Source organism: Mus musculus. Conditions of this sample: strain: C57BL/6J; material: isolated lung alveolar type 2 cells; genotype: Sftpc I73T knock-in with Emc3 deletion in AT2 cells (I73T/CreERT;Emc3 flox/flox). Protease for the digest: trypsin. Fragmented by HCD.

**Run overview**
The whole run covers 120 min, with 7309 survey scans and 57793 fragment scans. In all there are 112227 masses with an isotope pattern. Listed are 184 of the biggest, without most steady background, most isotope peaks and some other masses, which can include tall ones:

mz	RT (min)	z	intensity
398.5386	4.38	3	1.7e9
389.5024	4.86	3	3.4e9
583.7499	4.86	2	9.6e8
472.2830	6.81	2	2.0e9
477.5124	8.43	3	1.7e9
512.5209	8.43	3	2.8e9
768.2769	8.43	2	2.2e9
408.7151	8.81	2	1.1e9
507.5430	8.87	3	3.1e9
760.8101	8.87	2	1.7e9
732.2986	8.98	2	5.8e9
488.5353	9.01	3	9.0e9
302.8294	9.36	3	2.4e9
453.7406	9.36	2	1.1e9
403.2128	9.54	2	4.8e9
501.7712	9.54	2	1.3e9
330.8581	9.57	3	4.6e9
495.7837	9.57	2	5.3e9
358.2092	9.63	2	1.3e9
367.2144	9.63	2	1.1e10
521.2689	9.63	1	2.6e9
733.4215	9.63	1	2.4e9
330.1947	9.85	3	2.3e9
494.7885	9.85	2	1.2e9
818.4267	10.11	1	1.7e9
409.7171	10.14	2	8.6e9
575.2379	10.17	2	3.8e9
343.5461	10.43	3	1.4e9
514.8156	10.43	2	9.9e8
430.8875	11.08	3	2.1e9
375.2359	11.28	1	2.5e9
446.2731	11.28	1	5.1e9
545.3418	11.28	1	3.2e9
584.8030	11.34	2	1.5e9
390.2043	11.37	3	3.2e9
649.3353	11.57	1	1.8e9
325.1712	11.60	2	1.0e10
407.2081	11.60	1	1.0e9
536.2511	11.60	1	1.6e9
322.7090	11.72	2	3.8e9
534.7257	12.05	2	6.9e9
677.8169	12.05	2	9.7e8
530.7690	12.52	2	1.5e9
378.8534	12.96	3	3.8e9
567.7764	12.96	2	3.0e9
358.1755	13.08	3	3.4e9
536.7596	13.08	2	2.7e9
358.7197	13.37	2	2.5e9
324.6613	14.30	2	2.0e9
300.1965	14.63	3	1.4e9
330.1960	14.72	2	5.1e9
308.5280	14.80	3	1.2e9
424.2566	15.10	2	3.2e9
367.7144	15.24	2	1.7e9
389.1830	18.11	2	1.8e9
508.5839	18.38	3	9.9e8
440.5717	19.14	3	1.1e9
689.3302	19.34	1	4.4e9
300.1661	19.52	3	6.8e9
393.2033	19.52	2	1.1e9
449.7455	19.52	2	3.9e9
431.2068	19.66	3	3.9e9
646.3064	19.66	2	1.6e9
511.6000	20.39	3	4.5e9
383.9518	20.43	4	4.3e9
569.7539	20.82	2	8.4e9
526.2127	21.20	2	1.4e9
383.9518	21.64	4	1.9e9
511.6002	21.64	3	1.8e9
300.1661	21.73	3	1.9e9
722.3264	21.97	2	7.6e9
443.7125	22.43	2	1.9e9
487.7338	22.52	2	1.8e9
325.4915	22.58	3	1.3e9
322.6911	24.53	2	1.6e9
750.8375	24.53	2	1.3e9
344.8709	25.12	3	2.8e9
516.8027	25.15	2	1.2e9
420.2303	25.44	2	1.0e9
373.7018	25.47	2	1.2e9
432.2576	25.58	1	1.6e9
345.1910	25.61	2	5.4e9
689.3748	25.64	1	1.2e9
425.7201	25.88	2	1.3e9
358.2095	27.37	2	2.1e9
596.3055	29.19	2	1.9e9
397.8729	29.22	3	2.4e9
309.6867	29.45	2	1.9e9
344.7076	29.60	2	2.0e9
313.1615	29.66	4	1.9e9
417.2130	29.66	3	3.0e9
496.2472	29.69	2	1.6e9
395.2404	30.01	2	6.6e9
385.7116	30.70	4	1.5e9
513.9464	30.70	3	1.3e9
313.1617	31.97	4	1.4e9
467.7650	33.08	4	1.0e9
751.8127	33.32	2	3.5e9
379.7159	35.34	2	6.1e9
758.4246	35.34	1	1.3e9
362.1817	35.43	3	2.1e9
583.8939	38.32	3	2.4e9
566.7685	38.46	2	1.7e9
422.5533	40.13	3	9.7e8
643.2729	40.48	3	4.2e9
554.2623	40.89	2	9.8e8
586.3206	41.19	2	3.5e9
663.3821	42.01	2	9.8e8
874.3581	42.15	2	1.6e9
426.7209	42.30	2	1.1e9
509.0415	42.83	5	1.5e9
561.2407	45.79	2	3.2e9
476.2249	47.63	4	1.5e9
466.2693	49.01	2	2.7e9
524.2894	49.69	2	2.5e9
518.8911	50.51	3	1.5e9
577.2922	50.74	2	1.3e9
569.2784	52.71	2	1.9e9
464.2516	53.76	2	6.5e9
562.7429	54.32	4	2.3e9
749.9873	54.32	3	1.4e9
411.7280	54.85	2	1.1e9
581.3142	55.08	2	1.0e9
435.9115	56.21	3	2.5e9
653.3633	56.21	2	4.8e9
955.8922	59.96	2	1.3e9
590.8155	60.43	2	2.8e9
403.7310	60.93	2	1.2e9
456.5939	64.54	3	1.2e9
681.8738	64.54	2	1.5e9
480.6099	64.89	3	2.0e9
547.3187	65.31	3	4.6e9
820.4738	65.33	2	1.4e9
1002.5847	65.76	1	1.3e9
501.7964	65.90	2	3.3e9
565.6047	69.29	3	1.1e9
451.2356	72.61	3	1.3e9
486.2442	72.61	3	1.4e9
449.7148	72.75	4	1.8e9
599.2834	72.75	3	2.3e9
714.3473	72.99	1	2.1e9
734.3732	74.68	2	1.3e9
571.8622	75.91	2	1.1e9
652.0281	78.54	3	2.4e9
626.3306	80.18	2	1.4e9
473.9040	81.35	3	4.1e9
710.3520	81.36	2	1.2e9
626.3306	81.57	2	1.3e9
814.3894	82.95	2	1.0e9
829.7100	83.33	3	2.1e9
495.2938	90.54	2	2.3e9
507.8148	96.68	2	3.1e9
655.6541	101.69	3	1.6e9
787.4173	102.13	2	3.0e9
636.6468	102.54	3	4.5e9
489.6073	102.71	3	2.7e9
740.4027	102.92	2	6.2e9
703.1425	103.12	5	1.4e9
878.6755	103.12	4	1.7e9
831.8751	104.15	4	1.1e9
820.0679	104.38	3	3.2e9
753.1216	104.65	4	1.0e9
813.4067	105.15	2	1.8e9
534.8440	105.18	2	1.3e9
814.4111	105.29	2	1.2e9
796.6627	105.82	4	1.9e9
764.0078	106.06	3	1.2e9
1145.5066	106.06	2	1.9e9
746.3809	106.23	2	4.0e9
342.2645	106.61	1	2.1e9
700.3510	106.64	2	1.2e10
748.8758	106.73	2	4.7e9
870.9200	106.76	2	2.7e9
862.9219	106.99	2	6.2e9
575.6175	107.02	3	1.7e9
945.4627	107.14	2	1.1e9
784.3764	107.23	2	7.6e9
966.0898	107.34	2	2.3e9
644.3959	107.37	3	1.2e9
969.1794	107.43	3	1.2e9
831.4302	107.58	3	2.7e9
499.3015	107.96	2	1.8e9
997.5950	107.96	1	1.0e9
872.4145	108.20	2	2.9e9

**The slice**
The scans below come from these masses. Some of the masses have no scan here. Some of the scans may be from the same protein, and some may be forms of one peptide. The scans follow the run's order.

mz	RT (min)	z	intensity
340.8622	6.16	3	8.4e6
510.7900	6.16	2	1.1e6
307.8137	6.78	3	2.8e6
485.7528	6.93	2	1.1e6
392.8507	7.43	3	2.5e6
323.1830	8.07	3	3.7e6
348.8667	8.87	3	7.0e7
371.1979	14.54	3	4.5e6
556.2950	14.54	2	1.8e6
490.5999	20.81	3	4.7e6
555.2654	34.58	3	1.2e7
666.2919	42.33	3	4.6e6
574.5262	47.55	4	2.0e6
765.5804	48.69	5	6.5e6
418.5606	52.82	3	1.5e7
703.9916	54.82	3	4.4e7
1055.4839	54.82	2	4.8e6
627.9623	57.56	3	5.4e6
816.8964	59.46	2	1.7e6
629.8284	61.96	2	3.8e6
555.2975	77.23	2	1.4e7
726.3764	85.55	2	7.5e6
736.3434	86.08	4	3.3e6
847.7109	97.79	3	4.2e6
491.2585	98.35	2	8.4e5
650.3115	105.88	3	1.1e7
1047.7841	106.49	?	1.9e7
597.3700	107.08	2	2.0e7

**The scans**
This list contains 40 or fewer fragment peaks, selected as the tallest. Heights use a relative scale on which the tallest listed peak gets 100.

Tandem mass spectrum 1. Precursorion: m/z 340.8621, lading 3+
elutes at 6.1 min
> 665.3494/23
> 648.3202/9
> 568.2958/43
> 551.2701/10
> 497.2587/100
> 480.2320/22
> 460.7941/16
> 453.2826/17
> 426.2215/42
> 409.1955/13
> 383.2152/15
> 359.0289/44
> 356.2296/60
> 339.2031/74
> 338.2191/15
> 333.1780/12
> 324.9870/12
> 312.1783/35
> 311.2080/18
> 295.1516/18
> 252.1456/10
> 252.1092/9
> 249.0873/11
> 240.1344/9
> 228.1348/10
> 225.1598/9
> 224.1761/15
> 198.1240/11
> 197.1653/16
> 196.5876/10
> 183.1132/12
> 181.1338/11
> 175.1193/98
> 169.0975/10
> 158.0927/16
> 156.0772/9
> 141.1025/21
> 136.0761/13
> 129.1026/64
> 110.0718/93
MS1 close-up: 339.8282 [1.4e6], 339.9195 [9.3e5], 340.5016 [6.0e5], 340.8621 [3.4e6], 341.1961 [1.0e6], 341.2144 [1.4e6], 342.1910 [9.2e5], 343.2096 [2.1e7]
Proposed sequence: KLNPAANHR [firm]
Source protein: Glycerophosphodiester phosphodiesterase 1 (Gde1, Q9JL56)
Peak assignments: Imm-H (110.0718); internal PA-CO (141.1025); y1-NH3 (158.0927); internal PA (169.0975); y1 (175.1193); b2-H2O (224.1761); b2-NH3 (225.1598); internal LN (228.1348); internal PAA (240.1344); internal NH (252.1092); y2-NH3 (295.1516); y2 (312.1783); y6^2 (333.1780); b3-H2O (338.2191); b3-NH3 (339.2031); b3 (356.2296); y3-NH3 (409.1955); y3 (426.2215); b4 (453.2826); y4-NH3 (480.2320); y4 (497.2587); y5-NH3 (551.2701); y5 (568.2958); y6-NH3 (648.3202); y6 (665.3494)

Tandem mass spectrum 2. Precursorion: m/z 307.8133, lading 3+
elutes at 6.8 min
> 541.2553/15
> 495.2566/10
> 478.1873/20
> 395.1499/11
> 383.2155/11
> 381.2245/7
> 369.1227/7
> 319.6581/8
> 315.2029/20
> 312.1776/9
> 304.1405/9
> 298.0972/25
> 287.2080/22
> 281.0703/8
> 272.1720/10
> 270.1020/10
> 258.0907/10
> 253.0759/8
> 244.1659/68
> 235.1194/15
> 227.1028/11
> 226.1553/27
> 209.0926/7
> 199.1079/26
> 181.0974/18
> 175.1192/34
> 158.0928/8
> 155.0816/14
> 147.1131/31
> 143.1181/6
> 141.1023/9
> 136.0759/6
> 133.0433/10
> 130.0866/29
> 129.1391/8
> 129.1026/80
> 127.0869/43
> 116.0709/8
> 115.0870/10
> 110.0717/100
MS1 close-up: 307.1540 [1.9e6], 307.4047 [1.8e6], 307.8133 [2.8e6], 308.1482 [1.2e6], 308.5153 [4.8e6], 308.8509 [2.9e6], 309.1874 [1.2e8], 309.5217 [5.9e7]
Proposed sequence: GPEPC[+57.0215]HPK [firm]
Source protein: Cornifin-A (Sprr1a, Q62266)
Peak assignments: Imm-H (110.0717); a2 (127.0869); y1-H2O (129.1026); y1-NH3 (130.0866); Imm-C(cam) (133.0433); y1 (147.1131); b2 (155.0816); internal PE-CO (199.1079); internal PE-H2O (209.0926); y2-H2O (226.1553); internal PE (227.1028); internal HP (235.1194); y2 (244.1659); internal PC[+57.0215] (258.0907); internal C[+57.0215]H-CO (270.1020); internal C[+57.0215]H (298.0972); y5^2 (319.6581); y3 (381.2245); internal PC[+57.0215]H (395.1499); y4 (541.2553)

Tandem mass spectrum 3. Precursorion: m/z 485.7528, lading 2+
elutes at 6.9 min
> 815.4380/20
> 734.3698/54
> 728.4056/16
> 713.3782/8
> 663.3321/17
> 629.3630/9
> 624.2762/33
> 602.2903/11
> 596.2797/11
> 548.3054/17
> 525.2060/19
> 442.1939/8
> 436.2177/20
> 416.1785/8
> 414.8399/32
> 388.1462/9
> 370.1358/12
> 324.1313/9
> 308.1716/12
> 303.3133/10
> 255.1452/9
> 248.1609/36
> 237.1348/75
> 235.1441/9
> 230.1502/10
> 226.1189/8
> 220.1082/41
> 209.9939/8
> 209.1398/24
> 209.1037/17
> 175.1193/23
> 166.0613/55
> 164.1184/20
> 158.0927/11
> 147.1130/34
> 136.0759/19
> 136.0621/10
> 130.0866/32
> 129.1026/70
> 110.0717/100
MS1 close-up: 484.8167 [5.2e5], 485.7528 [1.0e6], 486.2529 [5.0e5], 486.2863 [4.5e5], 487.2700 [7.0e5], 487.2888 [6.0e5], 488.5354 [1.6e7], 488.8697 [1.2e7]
Proposed sequence: VHADSNVTK [firm]
Source protein: Coiled-coil domain-containing protein 141 (Ccdc141, E9Q8Q6)
Peak assignments: Imm-H (110.0717); y1-H2O (129.1026); y1-NH3 (130.0866); y1 (147.1130); internal HA (209.1037); a2 (209.1398); y2-H2O (230.1502); b2 (237.1348); y2 (248.1609); b3 (308.1716); internal HAD (324.1313); internal ADSN (388.1462); internal DSNV (416.1785); y8^2 (436.2177); y5 (548.3054); a6 (596.2797); b6 (624.2762); y6 (663.3321); y7 (734.3698)

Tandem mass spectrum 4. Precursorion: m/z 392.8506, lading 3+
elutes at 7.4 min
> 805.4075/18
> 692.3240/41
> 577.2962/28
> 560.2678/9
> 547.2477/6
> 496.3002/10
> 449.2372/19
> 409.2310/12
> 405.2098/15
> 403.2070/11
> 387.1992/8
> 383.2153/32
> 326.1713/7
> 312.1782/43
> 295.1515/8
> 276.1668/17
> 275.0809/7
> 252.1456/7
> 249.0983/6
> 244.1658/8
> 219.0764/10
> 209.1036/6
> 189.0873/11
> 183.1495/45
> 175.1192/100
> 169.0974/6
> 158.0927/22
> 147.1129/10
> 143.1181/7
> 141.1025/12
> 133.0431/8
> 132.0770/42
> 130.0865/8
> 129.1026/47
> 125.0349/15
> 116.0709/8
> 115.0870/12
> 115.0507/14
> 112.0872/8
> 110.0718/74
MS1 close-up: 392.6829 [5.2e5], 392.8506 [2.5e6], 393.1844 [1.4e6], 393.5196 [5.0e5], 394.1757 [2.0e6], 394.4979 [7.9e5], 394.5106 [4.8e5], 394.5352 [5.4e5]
Proposed sequence: NC[+57.0215]PIDQHHR [firm]
Source protein: COUP transcription factor 2 (Nr2f2, P43135) (or a close relative)
Peak assignments: Imm-H (110.0718); Imm-R-NH3 (112.0872); Imm-C(cam) (133.0431); y1-NH3 (158.0927); y1 (175.1192); b2 (275.0809); y2-NH3 (295.1515); y2 (312.1782); internal PID (326.1713); y6^2 (403.2070); y3 (449.2372); y4-NH3 (560.2678); y4 (577.2962); y5 (692.3240); y6 (805.4075)

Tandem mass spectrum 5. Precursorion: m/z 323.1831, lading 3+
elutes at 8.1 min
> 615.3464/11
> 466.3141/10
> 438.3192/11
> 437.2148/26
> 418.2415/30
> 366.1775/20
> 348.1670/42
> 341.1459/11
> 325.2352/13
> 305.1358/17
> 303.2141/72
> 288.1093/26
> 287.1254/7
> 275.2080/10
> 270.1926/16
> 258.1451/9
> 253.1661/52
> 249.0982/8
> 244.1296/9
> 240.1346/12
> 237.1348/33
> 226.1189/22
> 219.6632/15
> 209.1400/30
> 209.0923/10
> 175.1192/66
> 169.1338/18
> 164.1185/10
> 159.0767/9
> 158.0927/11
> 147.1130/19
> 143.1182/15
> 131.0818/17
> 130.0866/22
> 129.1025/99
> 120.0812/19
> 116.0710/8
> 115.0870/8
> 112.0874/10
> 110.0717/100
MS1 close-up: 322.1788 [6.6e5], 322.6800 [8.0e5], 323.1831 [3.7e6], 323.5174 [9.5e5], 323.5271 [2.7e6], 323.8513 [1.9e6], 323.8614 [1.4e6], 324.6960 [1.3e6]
Proposed sequence: HVEAIDKR [firm]
Source protein: Leucine-rich repeat-containing protein 1 (Lrrc1, Q80VQ1)
Peak assignments: Imm-H (110.0717); Imm-R-NH3 (112.0874); y1-NH3 (158.0927); y1 (175.1192); a2 (209.1400); b2 (237.1348); internal DK (244.1296); y2 (303.2141); b3-H2O (348.1670); b3 (366.1775); y3 (418.2415); b4 (437.2148)

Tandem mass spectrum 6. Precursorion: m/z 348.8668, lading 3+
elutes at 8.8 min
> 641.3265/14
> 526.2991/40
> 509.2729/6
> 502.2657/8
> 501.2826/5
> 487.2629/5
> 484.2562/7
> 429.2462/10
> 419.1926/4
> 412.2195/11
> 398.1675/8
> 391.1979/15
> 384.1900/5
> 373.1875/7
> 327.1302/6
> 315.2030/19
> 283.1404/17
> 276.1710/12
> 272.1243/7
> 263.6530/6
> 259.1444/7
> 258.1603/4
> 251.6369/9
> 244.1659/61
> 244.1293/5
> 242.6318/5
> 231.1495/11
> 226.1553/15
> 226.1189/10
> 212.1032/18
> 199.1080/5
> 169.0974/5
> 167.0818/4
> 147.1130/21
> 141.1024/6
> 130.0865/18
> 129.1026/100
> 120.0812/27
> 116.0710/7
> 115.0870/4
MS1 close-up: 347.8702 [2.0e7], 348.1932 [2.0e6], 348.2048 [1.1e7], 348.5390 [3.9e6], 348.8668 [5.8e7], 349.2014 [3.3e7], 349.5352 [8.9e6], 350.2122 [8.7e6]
Proposed sequence: KFKDPNAPK [firm]
Source protein: High mobility group protein B1 (Hmgb1, P63158)
Peak assignments: Imm-F (120.0812); y1-H2O (129.1026); y1-NH3 (130.0865); internal AP-CO (141.1024); y1 (147.1130); internal AP (169.0974); internal PN (212.1032); y2-H2O (226.1553); internal KD (244.1293); y2 (244.1659); b4-NH3^2 (251.6369); b2-H2O (258.1603); b2-NH3 (259.1444); y5^2 (263.6530); b2 (276.1710); internal PNA (283.1404); y3 (315.2030); internal DPN (327.1302); internal FKD (391.1979); internal DPNA (398.1675); y4-NH3 (412.2195); y4 (429.2462); b4-H2O (501.2826); b4-NH3 (502.2657); y5-NH3 (509.2729); y5 (526.2991); y6 (641.3265)

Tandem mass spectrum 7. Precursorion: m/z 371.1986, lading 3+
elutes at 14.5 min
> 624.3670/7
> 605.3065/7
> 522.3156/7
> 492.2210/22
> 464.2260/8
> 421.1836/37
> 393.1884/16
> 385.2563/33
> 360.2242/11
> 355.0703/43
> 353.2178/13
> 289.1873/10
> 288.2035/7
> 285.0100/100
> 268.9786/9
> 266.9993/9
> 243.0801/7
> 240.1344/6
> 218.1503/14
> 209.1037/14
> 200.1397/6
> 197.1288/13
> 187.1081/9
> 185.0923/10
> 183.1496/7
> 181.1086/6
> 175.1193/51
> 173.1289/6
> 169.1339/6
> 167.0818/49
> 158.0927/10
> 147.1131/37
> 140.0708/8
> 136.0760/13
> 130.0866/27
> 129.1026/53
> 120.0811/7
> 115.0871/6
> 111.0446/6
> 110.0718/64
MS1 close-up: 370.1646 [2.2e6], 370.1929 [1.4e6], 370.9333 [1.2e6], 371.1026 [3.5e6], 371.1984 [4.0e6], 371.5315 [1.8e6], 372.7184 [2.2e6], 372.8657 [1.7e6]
Proposed sequence: ETAHALEAAAK [good]
Source protein: Coiled-coil domain-containing protein 141 (Ccdc141, E9Q8Q6)
Peak assignments: Imm-H (110.0718); y1-H2O (129.1026); y1-NH3 (130.0866); y1 (147.1131); y2-H2O (200.1397); y2 (218.1503); y3 (289.1873); y4 (360.2242); b4-H2O (421.1836); b5-H2O (492.2210); b6-H2O (605.3065)

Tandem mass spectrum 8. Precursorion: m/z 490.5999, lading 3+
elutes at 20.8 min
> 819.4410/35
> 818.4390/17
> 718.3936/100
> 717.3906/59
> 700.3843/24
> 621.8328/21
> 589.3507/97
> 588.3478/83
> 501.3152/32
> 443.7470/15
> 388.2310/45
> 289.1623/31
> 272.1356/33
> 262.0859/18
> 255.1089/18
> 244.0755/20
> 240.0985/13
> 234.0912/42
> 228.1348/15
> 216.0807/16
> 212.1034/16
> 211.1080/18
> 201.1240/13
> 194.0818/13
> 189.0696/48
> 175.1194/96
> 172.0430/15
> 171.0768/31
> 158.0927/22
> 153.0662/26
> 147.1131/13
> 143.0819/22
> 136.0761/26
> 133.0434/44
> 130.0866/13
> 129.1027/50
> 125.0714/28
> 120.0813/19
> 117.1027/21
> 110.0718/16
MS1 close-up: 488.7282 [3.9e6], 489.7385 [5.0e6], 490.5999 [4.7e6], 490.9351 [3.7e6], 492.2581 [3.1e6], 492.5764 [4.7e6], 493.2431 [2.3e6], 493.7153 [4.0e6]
Proposed sequence: VQQLDRENQALR [good]
Source protein: FYVE and coiled-coil domain-containing protein 1 (Fyco1, Q8VDC1)
Peak assignments: y1-NH3 (158.0927); y1 (175.1194); b2-NH3 (211.1080); b2 (228.1348); y7^2 (443.7470); y10^2 (621.8328)

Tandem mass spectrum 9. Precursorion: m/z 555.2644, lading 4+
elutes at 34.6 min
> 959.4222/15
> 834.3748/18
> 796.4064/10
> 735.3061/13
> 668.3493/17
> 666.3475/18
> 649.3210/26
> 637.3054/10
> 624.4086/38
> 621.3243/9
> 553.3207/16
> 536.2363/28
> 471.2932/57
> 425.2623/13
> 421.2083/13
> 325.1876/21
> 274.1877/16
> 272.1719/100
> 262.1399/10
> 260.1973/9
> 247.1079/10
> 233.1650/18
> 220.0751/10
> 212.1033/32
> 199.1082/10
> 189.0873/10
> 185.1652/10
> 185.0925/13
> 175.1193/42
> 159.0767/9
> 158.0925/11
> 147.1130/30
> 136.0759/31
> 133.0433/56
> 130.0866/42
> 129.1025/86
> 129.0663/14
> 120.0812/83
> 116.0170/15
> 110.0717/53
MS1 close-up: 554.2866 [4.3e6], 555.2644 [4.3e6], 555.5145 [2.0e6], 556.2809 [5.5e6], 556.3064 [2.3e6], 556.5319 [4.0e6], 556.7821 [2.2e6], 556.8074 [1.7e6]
Proposed sequence: C[+57.0215]SSEGAHLEHAELQDQLHR as its M+1 isotope [good]
Source protein: FYVE and coiled-coil domain-containing protein 1 (Fyco1, Q8VDC1)
Peak assignments: Imm-H (110.0717); a1 (133.0433); y1-NH3 (158.0925); y1 (175.1193); a2 (220.0751); y3 (425.2623); y4 (553.3207); y5 (668.3493); y6 (796.4064)

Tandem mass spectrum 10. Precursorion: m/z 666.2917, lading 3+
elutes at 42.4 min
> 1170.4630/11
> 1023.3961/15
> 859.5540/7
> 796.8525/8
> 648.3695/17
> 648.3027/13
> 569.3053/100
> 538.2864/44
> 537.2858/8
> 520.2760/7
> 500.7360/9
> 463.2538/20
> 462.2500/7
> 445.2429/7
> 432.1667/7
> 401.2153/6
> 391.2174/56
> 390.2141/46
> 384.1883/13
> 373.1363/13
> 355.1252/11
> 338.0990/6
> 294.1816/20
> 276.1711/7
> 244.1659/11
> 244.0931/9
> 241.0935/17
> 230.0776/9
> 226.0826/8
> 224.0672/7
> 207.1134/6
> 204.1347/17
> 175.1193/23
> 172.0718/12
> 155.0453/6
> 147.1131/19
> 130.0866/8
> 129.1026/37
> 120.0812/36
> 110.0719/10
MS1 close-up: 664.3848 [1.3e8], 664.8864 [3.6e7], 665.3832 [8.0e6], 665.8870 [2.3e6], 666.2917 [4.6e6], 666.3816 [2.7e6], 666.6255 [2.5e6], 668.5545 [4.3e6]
Proposed sequence: NGSFGGTFNDC[+57.0215]RDPAPER [good]
Source protein: A-kinase anchor protein 8 (Akap8, Q9DBR0)
Peak assignments: Imm-F (120.0812); b2-NH3 (155.0453); b2 (172.0718); y1 (175.1193); b3-H2O (241.0935); y3-NH3 (384.1883); y3 (401.2153); internal DC[+57.0215]R (432.1667); y8^2 (500.7360); y5 (569.3053)

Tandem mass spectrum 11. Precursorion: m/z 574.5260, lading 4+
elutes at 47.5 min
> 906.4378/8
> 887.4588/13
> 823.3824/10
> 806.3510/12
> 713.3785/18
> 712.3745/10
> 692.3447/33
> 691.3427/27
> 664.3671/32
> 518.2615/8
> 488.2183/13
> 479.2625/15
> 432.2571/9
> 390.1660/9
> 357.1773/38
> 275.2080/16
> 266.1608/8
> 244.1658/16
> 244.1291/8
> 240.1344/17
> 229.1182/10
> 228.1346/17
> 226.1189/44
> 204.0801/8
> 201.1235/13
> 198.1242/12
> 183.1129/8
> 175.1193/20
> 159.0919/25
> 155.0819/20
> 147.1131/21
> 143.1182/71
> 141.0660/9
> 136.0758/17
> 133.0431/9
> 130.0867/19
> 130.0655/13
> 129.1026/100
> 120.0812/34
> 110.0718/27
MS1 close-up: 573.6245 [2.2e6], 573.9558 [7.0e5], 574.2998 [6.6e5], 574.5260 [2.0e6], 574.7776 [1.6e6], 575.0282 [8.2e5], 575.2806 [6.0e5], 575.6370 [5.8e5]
Proposed sequence: [+57.0215]-LGEMWNNTAADDKQPYEKK [tentative]
Source protein: High mobility group protein B1 (Hmgb1, P63158), if the peptide is right
Peak assignments: y1-H2O (129.1026); y1-NH3 (130.0867); Imm-Y (136.0758); a1 (143.1182); y1 (147.1131); Imm-W (159.0919); internal TAA-H2O (226.1189); b2 (228.1346); internal TAA (244.1291); y2 (275.2080); b3 (357.1773); internal PYE (390.1660); b4 (488.2183); internal PYEK (518.2615); y5 (664.3671)

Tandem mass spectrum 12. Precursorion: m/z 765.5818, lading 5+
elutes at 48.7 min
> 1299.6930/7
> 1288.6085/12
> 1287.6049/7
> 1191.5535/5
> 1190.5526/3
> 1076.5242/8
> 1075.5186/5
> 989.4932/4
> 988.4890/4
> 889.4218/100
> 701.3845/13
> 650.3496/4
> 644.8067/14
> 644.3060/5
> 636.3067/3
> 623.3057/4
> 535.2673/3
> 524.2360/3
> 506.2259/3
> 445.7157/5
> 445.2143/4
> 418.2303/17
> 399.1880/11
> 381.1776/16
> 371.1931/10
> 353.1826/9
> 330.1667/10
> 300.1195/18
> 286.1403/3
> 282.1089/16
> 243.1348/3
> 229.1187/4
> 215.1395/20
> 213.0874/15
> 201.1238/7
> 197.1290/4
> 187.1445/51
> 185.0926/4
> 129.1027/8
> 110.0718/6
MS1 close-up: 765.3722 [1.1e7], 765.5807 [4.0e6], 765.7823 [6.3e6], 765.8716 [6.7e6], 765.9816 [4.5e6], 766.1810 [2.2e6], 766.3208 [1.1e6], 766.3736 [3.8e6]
Proposed sequence: TIDLGAAAHYTGDKASPDQNASTHTPQSSAKPSVPSSK as its M+1 isotope [tentative]
Source protein: Clathrin interactor 1 (Clint1, Q99KN9), if the peptide is right
Peak assignments: Imm-H (110.0718); y1-H2O (129.1027); a2 (187.1445); b2-H2O (197.1290); b2 (215.1395); internal SPD-H2O (282.1089); internal DLG (286.1403); internal SPD (300.1195); b3 (330.1667); internal SVPS (371.1931); y4 (418.2303); y13^2 (650.3496); y7 (701.3845); y13 (1299.6930)

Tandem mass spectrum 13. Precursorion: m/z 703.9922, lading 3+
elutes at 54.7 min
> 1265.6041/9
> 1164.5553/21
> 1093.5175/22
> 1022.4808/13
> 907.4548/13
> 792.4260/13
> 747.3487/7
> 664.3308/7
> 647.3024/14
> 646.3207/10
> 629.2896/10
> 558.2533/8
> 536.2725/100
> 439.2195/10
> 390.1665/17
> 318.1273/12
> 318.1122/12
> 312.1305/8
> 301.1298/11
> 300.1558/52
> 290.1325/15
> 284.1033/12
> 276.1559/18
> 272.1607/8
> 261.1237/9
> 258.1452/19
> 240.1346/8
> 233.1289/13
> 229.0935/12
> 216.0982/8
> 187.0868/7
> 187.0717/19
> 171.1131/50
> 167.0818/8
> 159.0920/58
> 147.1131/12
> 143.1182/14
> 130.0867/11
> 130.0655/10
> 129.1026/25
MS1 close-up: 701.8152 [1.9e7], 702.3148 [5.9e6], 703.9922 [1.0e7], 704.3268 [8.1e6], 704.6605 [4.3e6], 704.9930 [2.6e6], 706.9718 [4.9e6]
Proposed sequence: LGEMWNNTAADDKQPYEK [firm]
Source protein: High mobility group protein B1 (Hmgb1, P63158)
Peak assignments: y1-H2O (129.1026); y1-NH3 (130.0867); a2 (143.1182); y1 (147.1131); Imm-W (159.0920); b2 (171.1131); internal GE (187.0717); internal NT (216.0982); internal NN (229.0935); internal PY-CO (233.1289); y2-H2O (258.1452); internal PY (261.1237); a3 (272.1607); y2 (276.1559); internal MW-CO (290.1325); b3 (300.1558); internal WN (301.1298); internal GEM (318.1122); internal MW (318.1273); internal PYE (390.1665); y3 (439.2195); y4 (536.2725); y5-H2O (646.3207); y5-NH3 (647.3024); y5 (664.3308); y13^2 (747.3487); y6 (792.4260); y7 (907.4548); y8 (1022.4808); y9 (1093.5175); y10 (1164.5553); y11 (1265.6041)

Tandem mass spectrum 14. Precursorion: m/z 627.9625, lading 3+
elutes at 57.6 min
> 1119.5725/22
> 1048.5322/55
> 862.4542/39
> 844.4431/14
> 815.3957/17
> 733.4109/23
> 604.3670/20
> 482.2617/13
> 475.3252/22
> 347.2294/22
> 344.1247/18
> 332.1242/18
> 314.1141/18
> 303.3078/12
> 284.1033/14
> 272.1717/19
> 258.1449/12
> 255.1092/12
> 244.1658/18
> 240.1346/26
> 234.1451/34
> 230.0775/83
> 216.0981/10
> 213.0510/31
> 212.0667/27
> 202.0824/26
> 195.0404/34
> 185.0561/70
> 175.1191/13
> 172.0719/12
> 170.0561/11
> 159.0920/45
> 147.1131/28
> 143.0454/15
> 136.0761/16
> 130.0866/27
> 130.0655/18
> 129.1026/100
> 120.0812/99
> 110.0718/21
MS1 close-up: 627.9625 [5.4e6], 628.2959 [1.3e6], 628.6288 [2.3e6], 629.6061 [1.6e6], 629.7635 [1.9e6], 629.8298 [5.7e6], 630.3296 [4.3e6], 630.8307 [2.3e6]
Proposed sequence: DNFGGGNTAWEEEKLSK [firm]
Source protein: Protein disulfide isomerase Creld1 (Creld1, Q91XD7)
Peak assignments: Imm-F (120.0812); y1-H2O (129.1026); y1-NH3 (130.0866); y1 (147.1131); Imm-W (159.0920); internal GN (172.0719); a2 (202.0824); b2-H2O (212.0667); b2-NH3 (213.0510); internal NT (216.0981); b2 (230.0775); y2 (234.1451); internal EK-H2O (240.1346); internal EK (258.1449); y3 (347.2294); y4 (475.3252); y5 (604.3670); y6 (733.4109); y7-H2O (844.4431); y7 (862.4542); y8 (1048.5322); y9 (1119.5725)

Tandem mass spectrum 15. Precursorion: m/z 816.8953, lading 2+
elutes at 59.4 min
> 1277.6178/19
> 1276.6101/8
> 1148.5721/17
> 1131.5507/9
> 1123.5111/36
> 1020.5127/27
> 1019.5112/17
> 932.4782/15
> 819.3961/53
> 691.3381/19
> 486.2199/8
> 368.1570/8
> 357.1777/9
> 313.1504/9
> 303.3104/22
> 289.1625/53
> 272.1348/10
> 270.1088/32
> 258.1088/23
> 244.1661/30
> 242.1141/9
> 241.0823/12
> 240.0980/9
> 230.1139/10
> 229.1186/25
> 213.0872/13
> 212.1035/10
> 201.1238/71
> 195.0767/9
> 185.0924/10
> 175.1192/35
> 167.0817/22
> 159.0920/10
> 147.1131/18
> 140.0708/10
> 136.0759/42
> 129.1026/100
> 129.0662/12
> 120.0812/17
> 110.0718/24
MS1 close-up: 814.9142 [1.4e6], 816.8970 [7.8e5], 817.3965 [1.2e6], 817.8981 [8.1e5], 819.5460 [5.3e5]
Proposed sequence: DLQEQSLGASLSDNR [firm]
Source protein: Coiled-coil domain-containing protein 141 (Ccdc141, E9Q8Q6)
Peak assignments: y1 (175.1192); a2 (201.1238); b2 (229.1186); y2-NH3 (272.1348); y2 (289.1625); b3 (357.1777); b4 (486.2199); y6 (691.3381); y8 (819.3961); y9 (932.4782); y10 (1019.5112); y12 (1276.6101)

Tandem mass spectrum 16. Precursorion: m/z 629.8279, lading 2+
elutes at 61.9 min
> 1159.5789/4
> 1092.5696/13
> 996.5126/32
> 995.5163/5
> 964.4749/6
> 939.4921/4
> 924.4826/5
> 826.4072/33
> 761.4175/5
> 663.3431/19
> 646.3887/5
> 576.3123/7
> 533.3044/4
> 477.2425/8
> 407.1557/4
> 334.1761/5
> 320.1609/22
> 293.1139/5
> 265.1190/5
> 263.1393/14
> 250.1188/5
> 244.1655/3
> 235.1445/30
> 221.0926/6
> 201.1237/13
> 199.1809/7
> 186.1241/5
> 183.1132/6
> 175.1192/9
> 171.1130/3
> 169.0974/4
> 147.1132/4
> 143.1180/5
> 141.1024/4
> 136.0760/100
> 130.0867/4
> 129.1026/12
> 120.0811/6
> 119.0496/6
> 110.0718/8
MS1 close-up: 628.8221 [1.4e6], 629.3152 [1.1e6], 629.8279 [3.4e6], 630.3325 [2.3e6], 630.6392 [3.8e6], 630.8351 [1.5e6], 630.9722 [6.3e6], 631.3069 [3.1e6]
Proposed sequence: VYGLYSVTNSR [firm]
Source protein: Tyrosine-protein phosphatase non-receptor type 6 (Ptpn6, P29351)
Peak assignments: Imm-Y (136.0760); internal GL-CO (143.1180); internal GL (171.1130); y1 (175.1192); internal VT-H2O (183.1132); internal VT (201.1237); internal YG (221.0926); a2 (235.1445); b2 (263.1393); b3 (320.1609); internal YGL (334.1761); y4 (477.2425); y5 (576.3123); y6 (663.3431); y7 (826.4072); y8 (939.4921); y9 (996.5126); y10 (1159.5789)

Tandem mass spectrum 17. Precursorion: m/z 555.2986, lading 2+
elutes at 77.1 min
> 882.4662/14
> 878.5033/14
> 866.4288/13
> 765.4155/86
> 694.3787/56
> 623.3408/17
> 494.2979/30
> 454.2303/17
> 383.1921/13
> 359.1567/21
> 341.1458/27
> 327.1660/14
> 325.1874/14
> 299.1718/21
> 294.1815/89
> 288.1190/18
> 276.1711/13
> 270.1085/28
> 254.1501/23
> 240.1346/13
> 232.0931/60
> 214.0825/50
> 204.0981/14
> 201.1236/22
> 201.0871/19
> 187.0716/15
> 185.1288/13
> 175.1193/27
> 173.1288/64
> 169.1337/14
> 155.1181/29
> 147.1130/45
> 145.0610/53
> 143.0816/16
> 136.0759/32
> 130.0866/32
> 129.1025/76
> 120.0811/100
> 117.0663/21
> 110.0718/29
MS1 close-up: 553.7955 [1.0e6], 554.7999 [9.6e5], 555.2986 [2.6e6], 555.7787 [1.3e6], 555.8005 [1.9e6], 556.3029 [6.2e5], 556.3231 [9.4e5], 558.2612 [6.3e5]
Proposed sequence: SGSLAAESIFK [firm]
Source protein: Electron transfer flavoprotein-ubiquinone oxidoreductase, mitochondrial (Etfdh, Q921G7)
Peak assignments: a2 (117.0663); Imm-F (120.0811); y1-H2O (129.1025); y1-NH3 (130.0866); internal AA (143.0816); b2 (145.0610); y1 (147.1130); internal SL-CO (173.1288); internal LA (185.1288); internal AE (201.0871); internal SL (201.1236); a3 (204.0981); b3-H2O (214.0825); b3 (232.0931); internal AES-H2O (270.1085); y2-H2O (276.1711); internal AES (288.1190); y2 (294.1815); b4-H2O (327.1660); internal AAES (359.1567); y4 (494.2979); y5 (623.3408); y6 (694.3787); y7 (765.4155); y8 (878.5033)

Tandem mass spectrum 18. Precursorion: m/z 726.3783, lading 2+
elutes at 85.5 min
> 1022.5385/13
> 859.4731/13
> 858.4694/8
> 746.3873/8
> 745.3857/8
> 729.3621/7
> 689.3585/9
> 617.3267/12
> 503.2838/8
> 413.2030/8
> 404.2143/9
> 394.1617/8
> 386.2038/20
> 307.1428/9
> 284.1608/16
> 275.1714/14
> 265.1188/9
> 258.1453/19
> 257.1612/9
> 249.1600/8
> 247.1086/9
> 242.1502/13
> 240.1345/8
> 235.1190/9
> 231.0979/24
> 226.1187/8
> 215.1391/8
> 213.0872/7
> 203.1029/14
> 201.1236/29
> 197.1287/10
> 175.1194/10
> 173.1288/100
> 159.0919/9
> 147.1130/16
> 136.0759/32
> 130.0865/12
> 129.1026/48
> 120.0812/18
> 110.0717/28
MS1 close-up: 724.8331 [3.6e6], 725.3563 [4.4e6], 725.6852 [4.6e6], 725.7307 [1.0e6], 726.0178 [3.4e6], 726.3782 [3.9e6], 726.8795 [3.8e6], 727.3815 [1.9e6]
Proposed sequence: SLTEYLQNVEQK [firm]
Source protein: Kinesin-1 heavy chain (Kif5b, Q61768)
Peak assignments: y1-H2O (129.1026); y1-NH3 (130.0865); Imm-Y (136.0759); y1 (147.1130); a2 (173.1288); internal LT-H2O (197.1287); b2 (201.1236); internal TE-CO (203.1029); internal TE-H2O (213.0872); internal LT (215.1391); internal TE (231.0979); internal LQ (242.1502); y2-H2O (257.1612); y2-NH3 (258.1453); y2 (275.1714); b3-H2O (284.1608); y3-H2O (386.2038); internal TEY (394.1617); y3 (404.2143); b4-H2O (413.2030); y4 (503.2838); y5 (617.3267); y6 (745.3857); y7 (858.4694)

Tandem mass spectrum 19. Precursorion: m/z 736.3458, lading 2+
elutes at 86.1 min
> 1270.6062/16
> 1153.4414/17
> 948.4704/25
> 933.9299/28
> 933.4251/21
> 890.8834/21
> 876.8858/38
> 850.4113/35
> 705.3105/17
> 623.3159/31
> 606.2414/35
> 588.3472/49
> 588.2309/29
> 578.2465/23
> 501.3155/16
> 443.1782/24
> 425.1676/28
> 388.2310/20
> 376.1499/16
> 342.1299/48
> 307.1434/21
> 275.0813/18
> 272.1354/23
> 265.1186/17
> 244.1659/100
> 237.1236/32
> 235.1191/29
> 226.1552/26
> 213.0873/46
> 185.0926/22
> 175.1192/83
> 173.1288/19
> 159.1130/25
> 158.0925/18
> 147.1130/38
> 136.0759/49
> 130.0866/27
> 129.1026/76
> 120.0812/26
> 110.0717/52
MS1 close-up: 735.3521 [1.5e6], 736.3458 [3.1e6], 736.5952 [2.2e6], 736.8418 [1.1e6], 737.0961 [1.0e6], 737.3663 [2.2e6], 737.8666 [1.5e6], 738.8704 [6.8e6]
Proposed sequence: unassigned

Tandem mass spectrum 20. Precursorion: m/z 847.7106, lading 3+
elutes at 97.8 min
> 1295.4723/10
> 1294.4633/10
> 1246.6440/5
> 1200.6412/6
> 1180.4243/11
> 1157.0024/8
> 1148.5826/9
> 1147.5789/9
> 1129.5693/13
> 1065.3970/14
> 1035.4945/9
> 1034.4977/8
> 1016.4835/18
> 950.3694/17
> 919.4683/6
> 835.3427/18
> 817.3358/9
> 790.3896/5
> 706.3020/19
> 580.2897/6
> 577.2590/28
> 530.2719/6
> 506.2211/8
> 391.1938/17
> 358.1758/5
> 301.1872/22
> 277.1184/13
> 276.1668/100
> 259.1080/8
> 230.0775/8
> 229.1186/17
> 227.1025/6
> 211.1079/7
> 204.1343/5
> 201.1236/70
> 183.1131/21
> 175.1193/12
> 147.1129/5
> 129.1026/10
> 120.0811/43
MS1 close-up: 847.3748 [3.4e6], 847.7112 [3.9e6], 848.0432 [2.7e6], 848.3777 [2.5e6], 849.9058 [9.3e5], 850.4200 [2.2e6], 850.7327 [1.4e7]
Proposed sequence: EVFEFRPELVNDDDEEADDTR as its M+1 isotope [good]
Source protein: Zinc finger CCCH domain-containing protein 15 (Zc3h15, Q3TIV5)
Peak assignments: Imm-F (120.0811); y1 (175.1193); a2 (201.1236); b2-H2O (211.1079); internal PE (227.1025); b2 (229.1186); internal ND (230.0775); internal FE-H2O (259.1080); y2 (276.1668); internal FE (277.1184); b3-H2O (358.1758); y3 (391.1938); y4 (506.2211); internal EFRP (530.2719); y5 (577.2590); internal FEFR (580.2897); y6 (706.3020); b6-H2O (790.3896); y7-H2O (817.3358); y7 (835.3427); y8 (950.3694); b8-H2O (1016.4835); b8 (1034.4977); b8 iso1 (1035.4945); y9 (1065.3970); b9-H2O (1129.5693); b9 (1147.5789); b9 iso1 (1148.5826); y10 (1180.4243); b10 (1246.6440); y11 (1294.4633); y11 iso1 (1295.4723)

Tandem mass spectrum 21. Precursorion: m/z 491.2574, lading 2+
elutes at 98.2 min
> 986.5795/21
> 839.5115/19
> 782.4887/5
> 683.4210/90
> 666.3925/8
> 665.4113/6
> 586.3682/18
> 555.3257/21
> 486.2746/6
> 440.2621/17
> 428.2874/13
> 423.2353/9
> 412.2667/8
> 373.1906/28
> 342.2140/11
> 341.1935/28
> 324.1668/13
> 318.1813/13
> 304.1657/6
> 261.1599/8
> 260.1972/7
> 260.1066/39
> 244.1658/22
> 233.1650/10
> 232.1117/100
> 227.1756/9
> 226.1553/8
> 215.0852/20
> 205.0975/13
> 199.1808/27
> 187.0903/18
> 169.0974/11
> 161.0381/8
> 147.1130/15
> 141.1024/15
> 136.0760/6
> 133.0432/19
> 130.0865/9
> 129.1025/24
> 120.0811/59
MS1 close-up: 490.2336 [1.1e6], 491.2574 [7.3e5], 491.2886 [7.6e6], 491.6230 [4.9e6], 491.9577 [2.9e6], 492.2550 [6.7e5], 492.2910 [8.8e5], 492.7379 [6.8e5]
Proposed sequence: no reliable match
Several fragments fit a peptide of similar m/z: C[+57.0215]VLIFGVPSRVPK [z=3] - y1 (147.1130); y2 (244.1658); b2 (260.1066); b3 (373.1906); b4 (486.2746); y5 (586.3682); y6 (683.4210); y7 (782.4887); y8 (839.5115); y9 (986.5795)

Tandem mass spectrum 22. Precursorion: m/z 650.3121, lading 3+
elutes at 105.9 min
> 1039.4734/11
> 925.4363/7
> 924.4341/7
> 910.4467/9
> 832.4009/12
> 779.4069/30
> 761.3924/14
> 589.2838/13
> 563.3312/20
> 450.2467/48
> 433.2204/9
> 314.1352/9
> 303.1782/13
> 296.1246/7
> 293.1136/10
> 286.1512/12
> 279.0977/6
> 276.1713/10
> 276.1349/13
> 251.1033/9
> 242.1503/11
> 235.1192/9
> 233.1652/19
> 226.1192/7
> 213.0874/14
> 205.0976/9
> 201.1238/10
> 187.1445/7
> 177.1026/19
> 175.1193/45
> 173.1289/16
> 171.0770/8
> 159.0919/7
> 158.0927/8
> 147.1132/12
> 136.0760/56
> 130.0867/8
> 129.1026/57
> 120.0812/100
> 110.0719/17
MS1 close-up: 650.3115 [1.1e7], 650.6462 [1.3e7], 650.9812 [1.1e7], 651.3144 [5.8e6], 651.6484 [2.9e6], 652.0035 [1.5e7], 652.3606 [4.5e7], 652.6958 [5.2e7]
Proposed sequence: FKLQEDYDMESLFQR [firm]
Source protein: Leukocyte elastase inhibitor (Serpinb9, O08797)
Peak assignments: Imm-F (120.0812); Imm-Y (136.0760); y1-NH3 (158.0927); internal SL-CO (173.1289); y1 (175.1193); internal SL (201.1238); internal LQ (242.1503); internal DY-CO (251.1033); internal FQ (276.1349); b2 (276.1713); internal DY (279.0977); y2-NH3 (286.1512); y2 (303.1782); y3-NH3 (433.2204); y3 (450.2467); y4 (563.3312); y6 (779.4069); y7 (910.4467); b8 (1039.4734)

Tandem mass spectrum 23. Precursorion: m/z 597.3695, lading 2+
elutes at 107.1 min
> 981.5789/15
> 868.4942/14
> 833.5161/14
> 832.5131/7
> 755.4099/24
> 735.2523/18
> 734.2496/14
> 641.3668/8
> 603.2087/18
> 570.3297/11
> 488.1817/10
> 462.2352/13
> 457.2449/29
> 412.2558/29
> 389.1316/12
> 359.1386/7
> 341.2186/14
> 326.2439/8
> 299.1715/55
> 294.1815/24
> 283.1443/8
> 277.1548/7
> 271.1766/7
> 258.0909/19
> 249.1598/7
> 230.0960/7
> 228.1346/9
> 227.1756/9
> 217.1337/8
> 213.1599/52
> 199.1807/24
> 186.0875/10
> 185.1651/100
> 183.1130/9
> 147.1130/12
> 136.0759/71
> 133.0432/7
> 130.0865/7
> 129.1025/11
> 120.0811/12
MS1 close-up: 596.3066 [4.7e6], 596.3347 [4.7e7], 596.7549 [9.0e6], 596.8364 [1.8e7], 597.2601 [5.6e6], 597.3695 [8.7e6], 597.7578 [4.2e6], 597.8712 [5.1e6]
Proposed sequence: LVLINALYFK [firm]
Source protein: Leukocyte elastase inhibitor (Serpinb9, O08797)
Peak assignments: Imm-F (120.0811); y1-H2O (129.1025); y1-NH3 (130.0865); Imm-Y (136.0759); y1 (147.1130); a2 (185.1651); internal NA (186.0875); internal LI-CO (199.1807); b2 (213.1599); internal LI (227.1756); internal IN (228.1346); y2-NH3 (277.1548); y2 (294.1815); internal INA (299.1715); b3 (326.2439); internal LIN (341.2186); internal LINA (412.2558); y3 (457.2449); internal NALY (462.2352); y4 (570.3297); y5 (641.3668); y6 (755.4099); y7 (868.4942); y8 (981.5789)

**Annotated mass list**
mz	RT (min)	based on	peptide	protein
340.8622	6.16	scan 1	KLNPAANHR	Gde1
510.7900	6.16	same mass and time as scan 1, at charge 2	KLNPAANHR	Gde1
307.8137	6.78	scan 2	GPEPC[+57.0215]HPK	Sprr1a
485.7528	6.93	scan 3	VHADSNVTK	Ccdc141
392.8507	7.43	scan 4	NC[+57.0215]PIDQHHR	Nr2f2 (or a close relative)
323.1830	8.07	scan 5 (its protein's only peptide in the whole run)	HVEAIDKR	Lrrc1 (rests on one peptide)
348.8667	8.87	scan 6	KFKDPNAPK	Hmgb1
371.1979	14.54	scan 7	ETAHALEAAAK	Ccdc141
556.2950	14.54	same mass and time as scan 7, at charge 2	ETAHALEAAAK	Ccdc141
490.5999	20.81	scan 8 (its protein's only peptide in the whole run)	VQQLDRENQALR	Fyco1 (rests on one peptide)
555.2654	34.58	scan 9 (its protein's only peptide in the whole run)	C[+57.0215]SSEGAHLEHAELQDQLHR as its M+1 isotope	Fyco1 (rests on one peptide)
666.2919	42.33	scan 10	NGSFGGTFNDC[+57.0215]RDPAPER	Akap8
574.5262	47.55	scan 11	[+57.0215]-LGEMWNNTAADDKQPYEKK (only a guess)	Hmgb1, if the peptide is right
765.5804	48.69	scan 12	TIDLGAAAHYTGDKASPDQNASTHTPQSSAKPSVPSSK as its M+1 isotope (uncertain)	Clint1, if the peptide is right
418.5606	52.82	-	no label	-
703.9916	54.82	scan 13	LGEMWNNTAADDKQPYEK	Hmgb1
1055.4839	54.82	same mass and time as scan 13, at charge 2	LGEMWNNTAADDKQPYEK	Hmgb1
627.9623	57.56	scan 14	DNFGGGNTAWEEEKLSK	Creld1
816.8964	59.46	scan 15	DLQEQSLGASLSDNR	Ccdc141
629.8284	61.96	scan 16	VYGLYSVTNSR	Ptpn6
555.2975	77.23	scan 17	SGSLAAESIFK	Etfdh
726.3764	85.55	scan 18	SLTEYLQNVEQK	Kif5b
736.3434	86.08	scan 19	no label	-
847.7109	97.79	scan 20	EVFEFRPELVNDDDEEADDTR as its M+1 isotope	Zc3h15
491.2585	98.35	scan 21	no label	-
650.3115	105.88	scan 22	FKLQEDYDMESLFQR	Serpinb9
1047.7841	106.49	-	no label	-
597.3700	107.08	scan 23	LVLINALYFK	Serpinb9

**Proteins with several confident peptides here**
- Scans 3, 7 and 15: 3 peptides of Coiled-coil domain-containing protein 141 (Ccdc141, E9Q8Q6). These scans cover residues 271-285, 510-520 and 1350-1358 of its 1531 residues.
- Scans 6 and 13: 2 peptides of High mobility group protein B1 (Hmgb1, P63158). These scans cover residues 88-96 and 129-146 of its 215 residues. Scan 11 may belong here too.
- Scans 8 and 9: 2 peptides of FYVE and coiled-coil domain-containing protein 1 (Fyco1, Q8VDC1). These scans cover residues 253-264 and 841-859 of its 1437 residues.
- Scans 22 and 23: 2 peptides of Leukocyte elastase inhibitor (Serpinb9, O08797). These scans cover residues 159-168 and 272-286 of its 374 residues.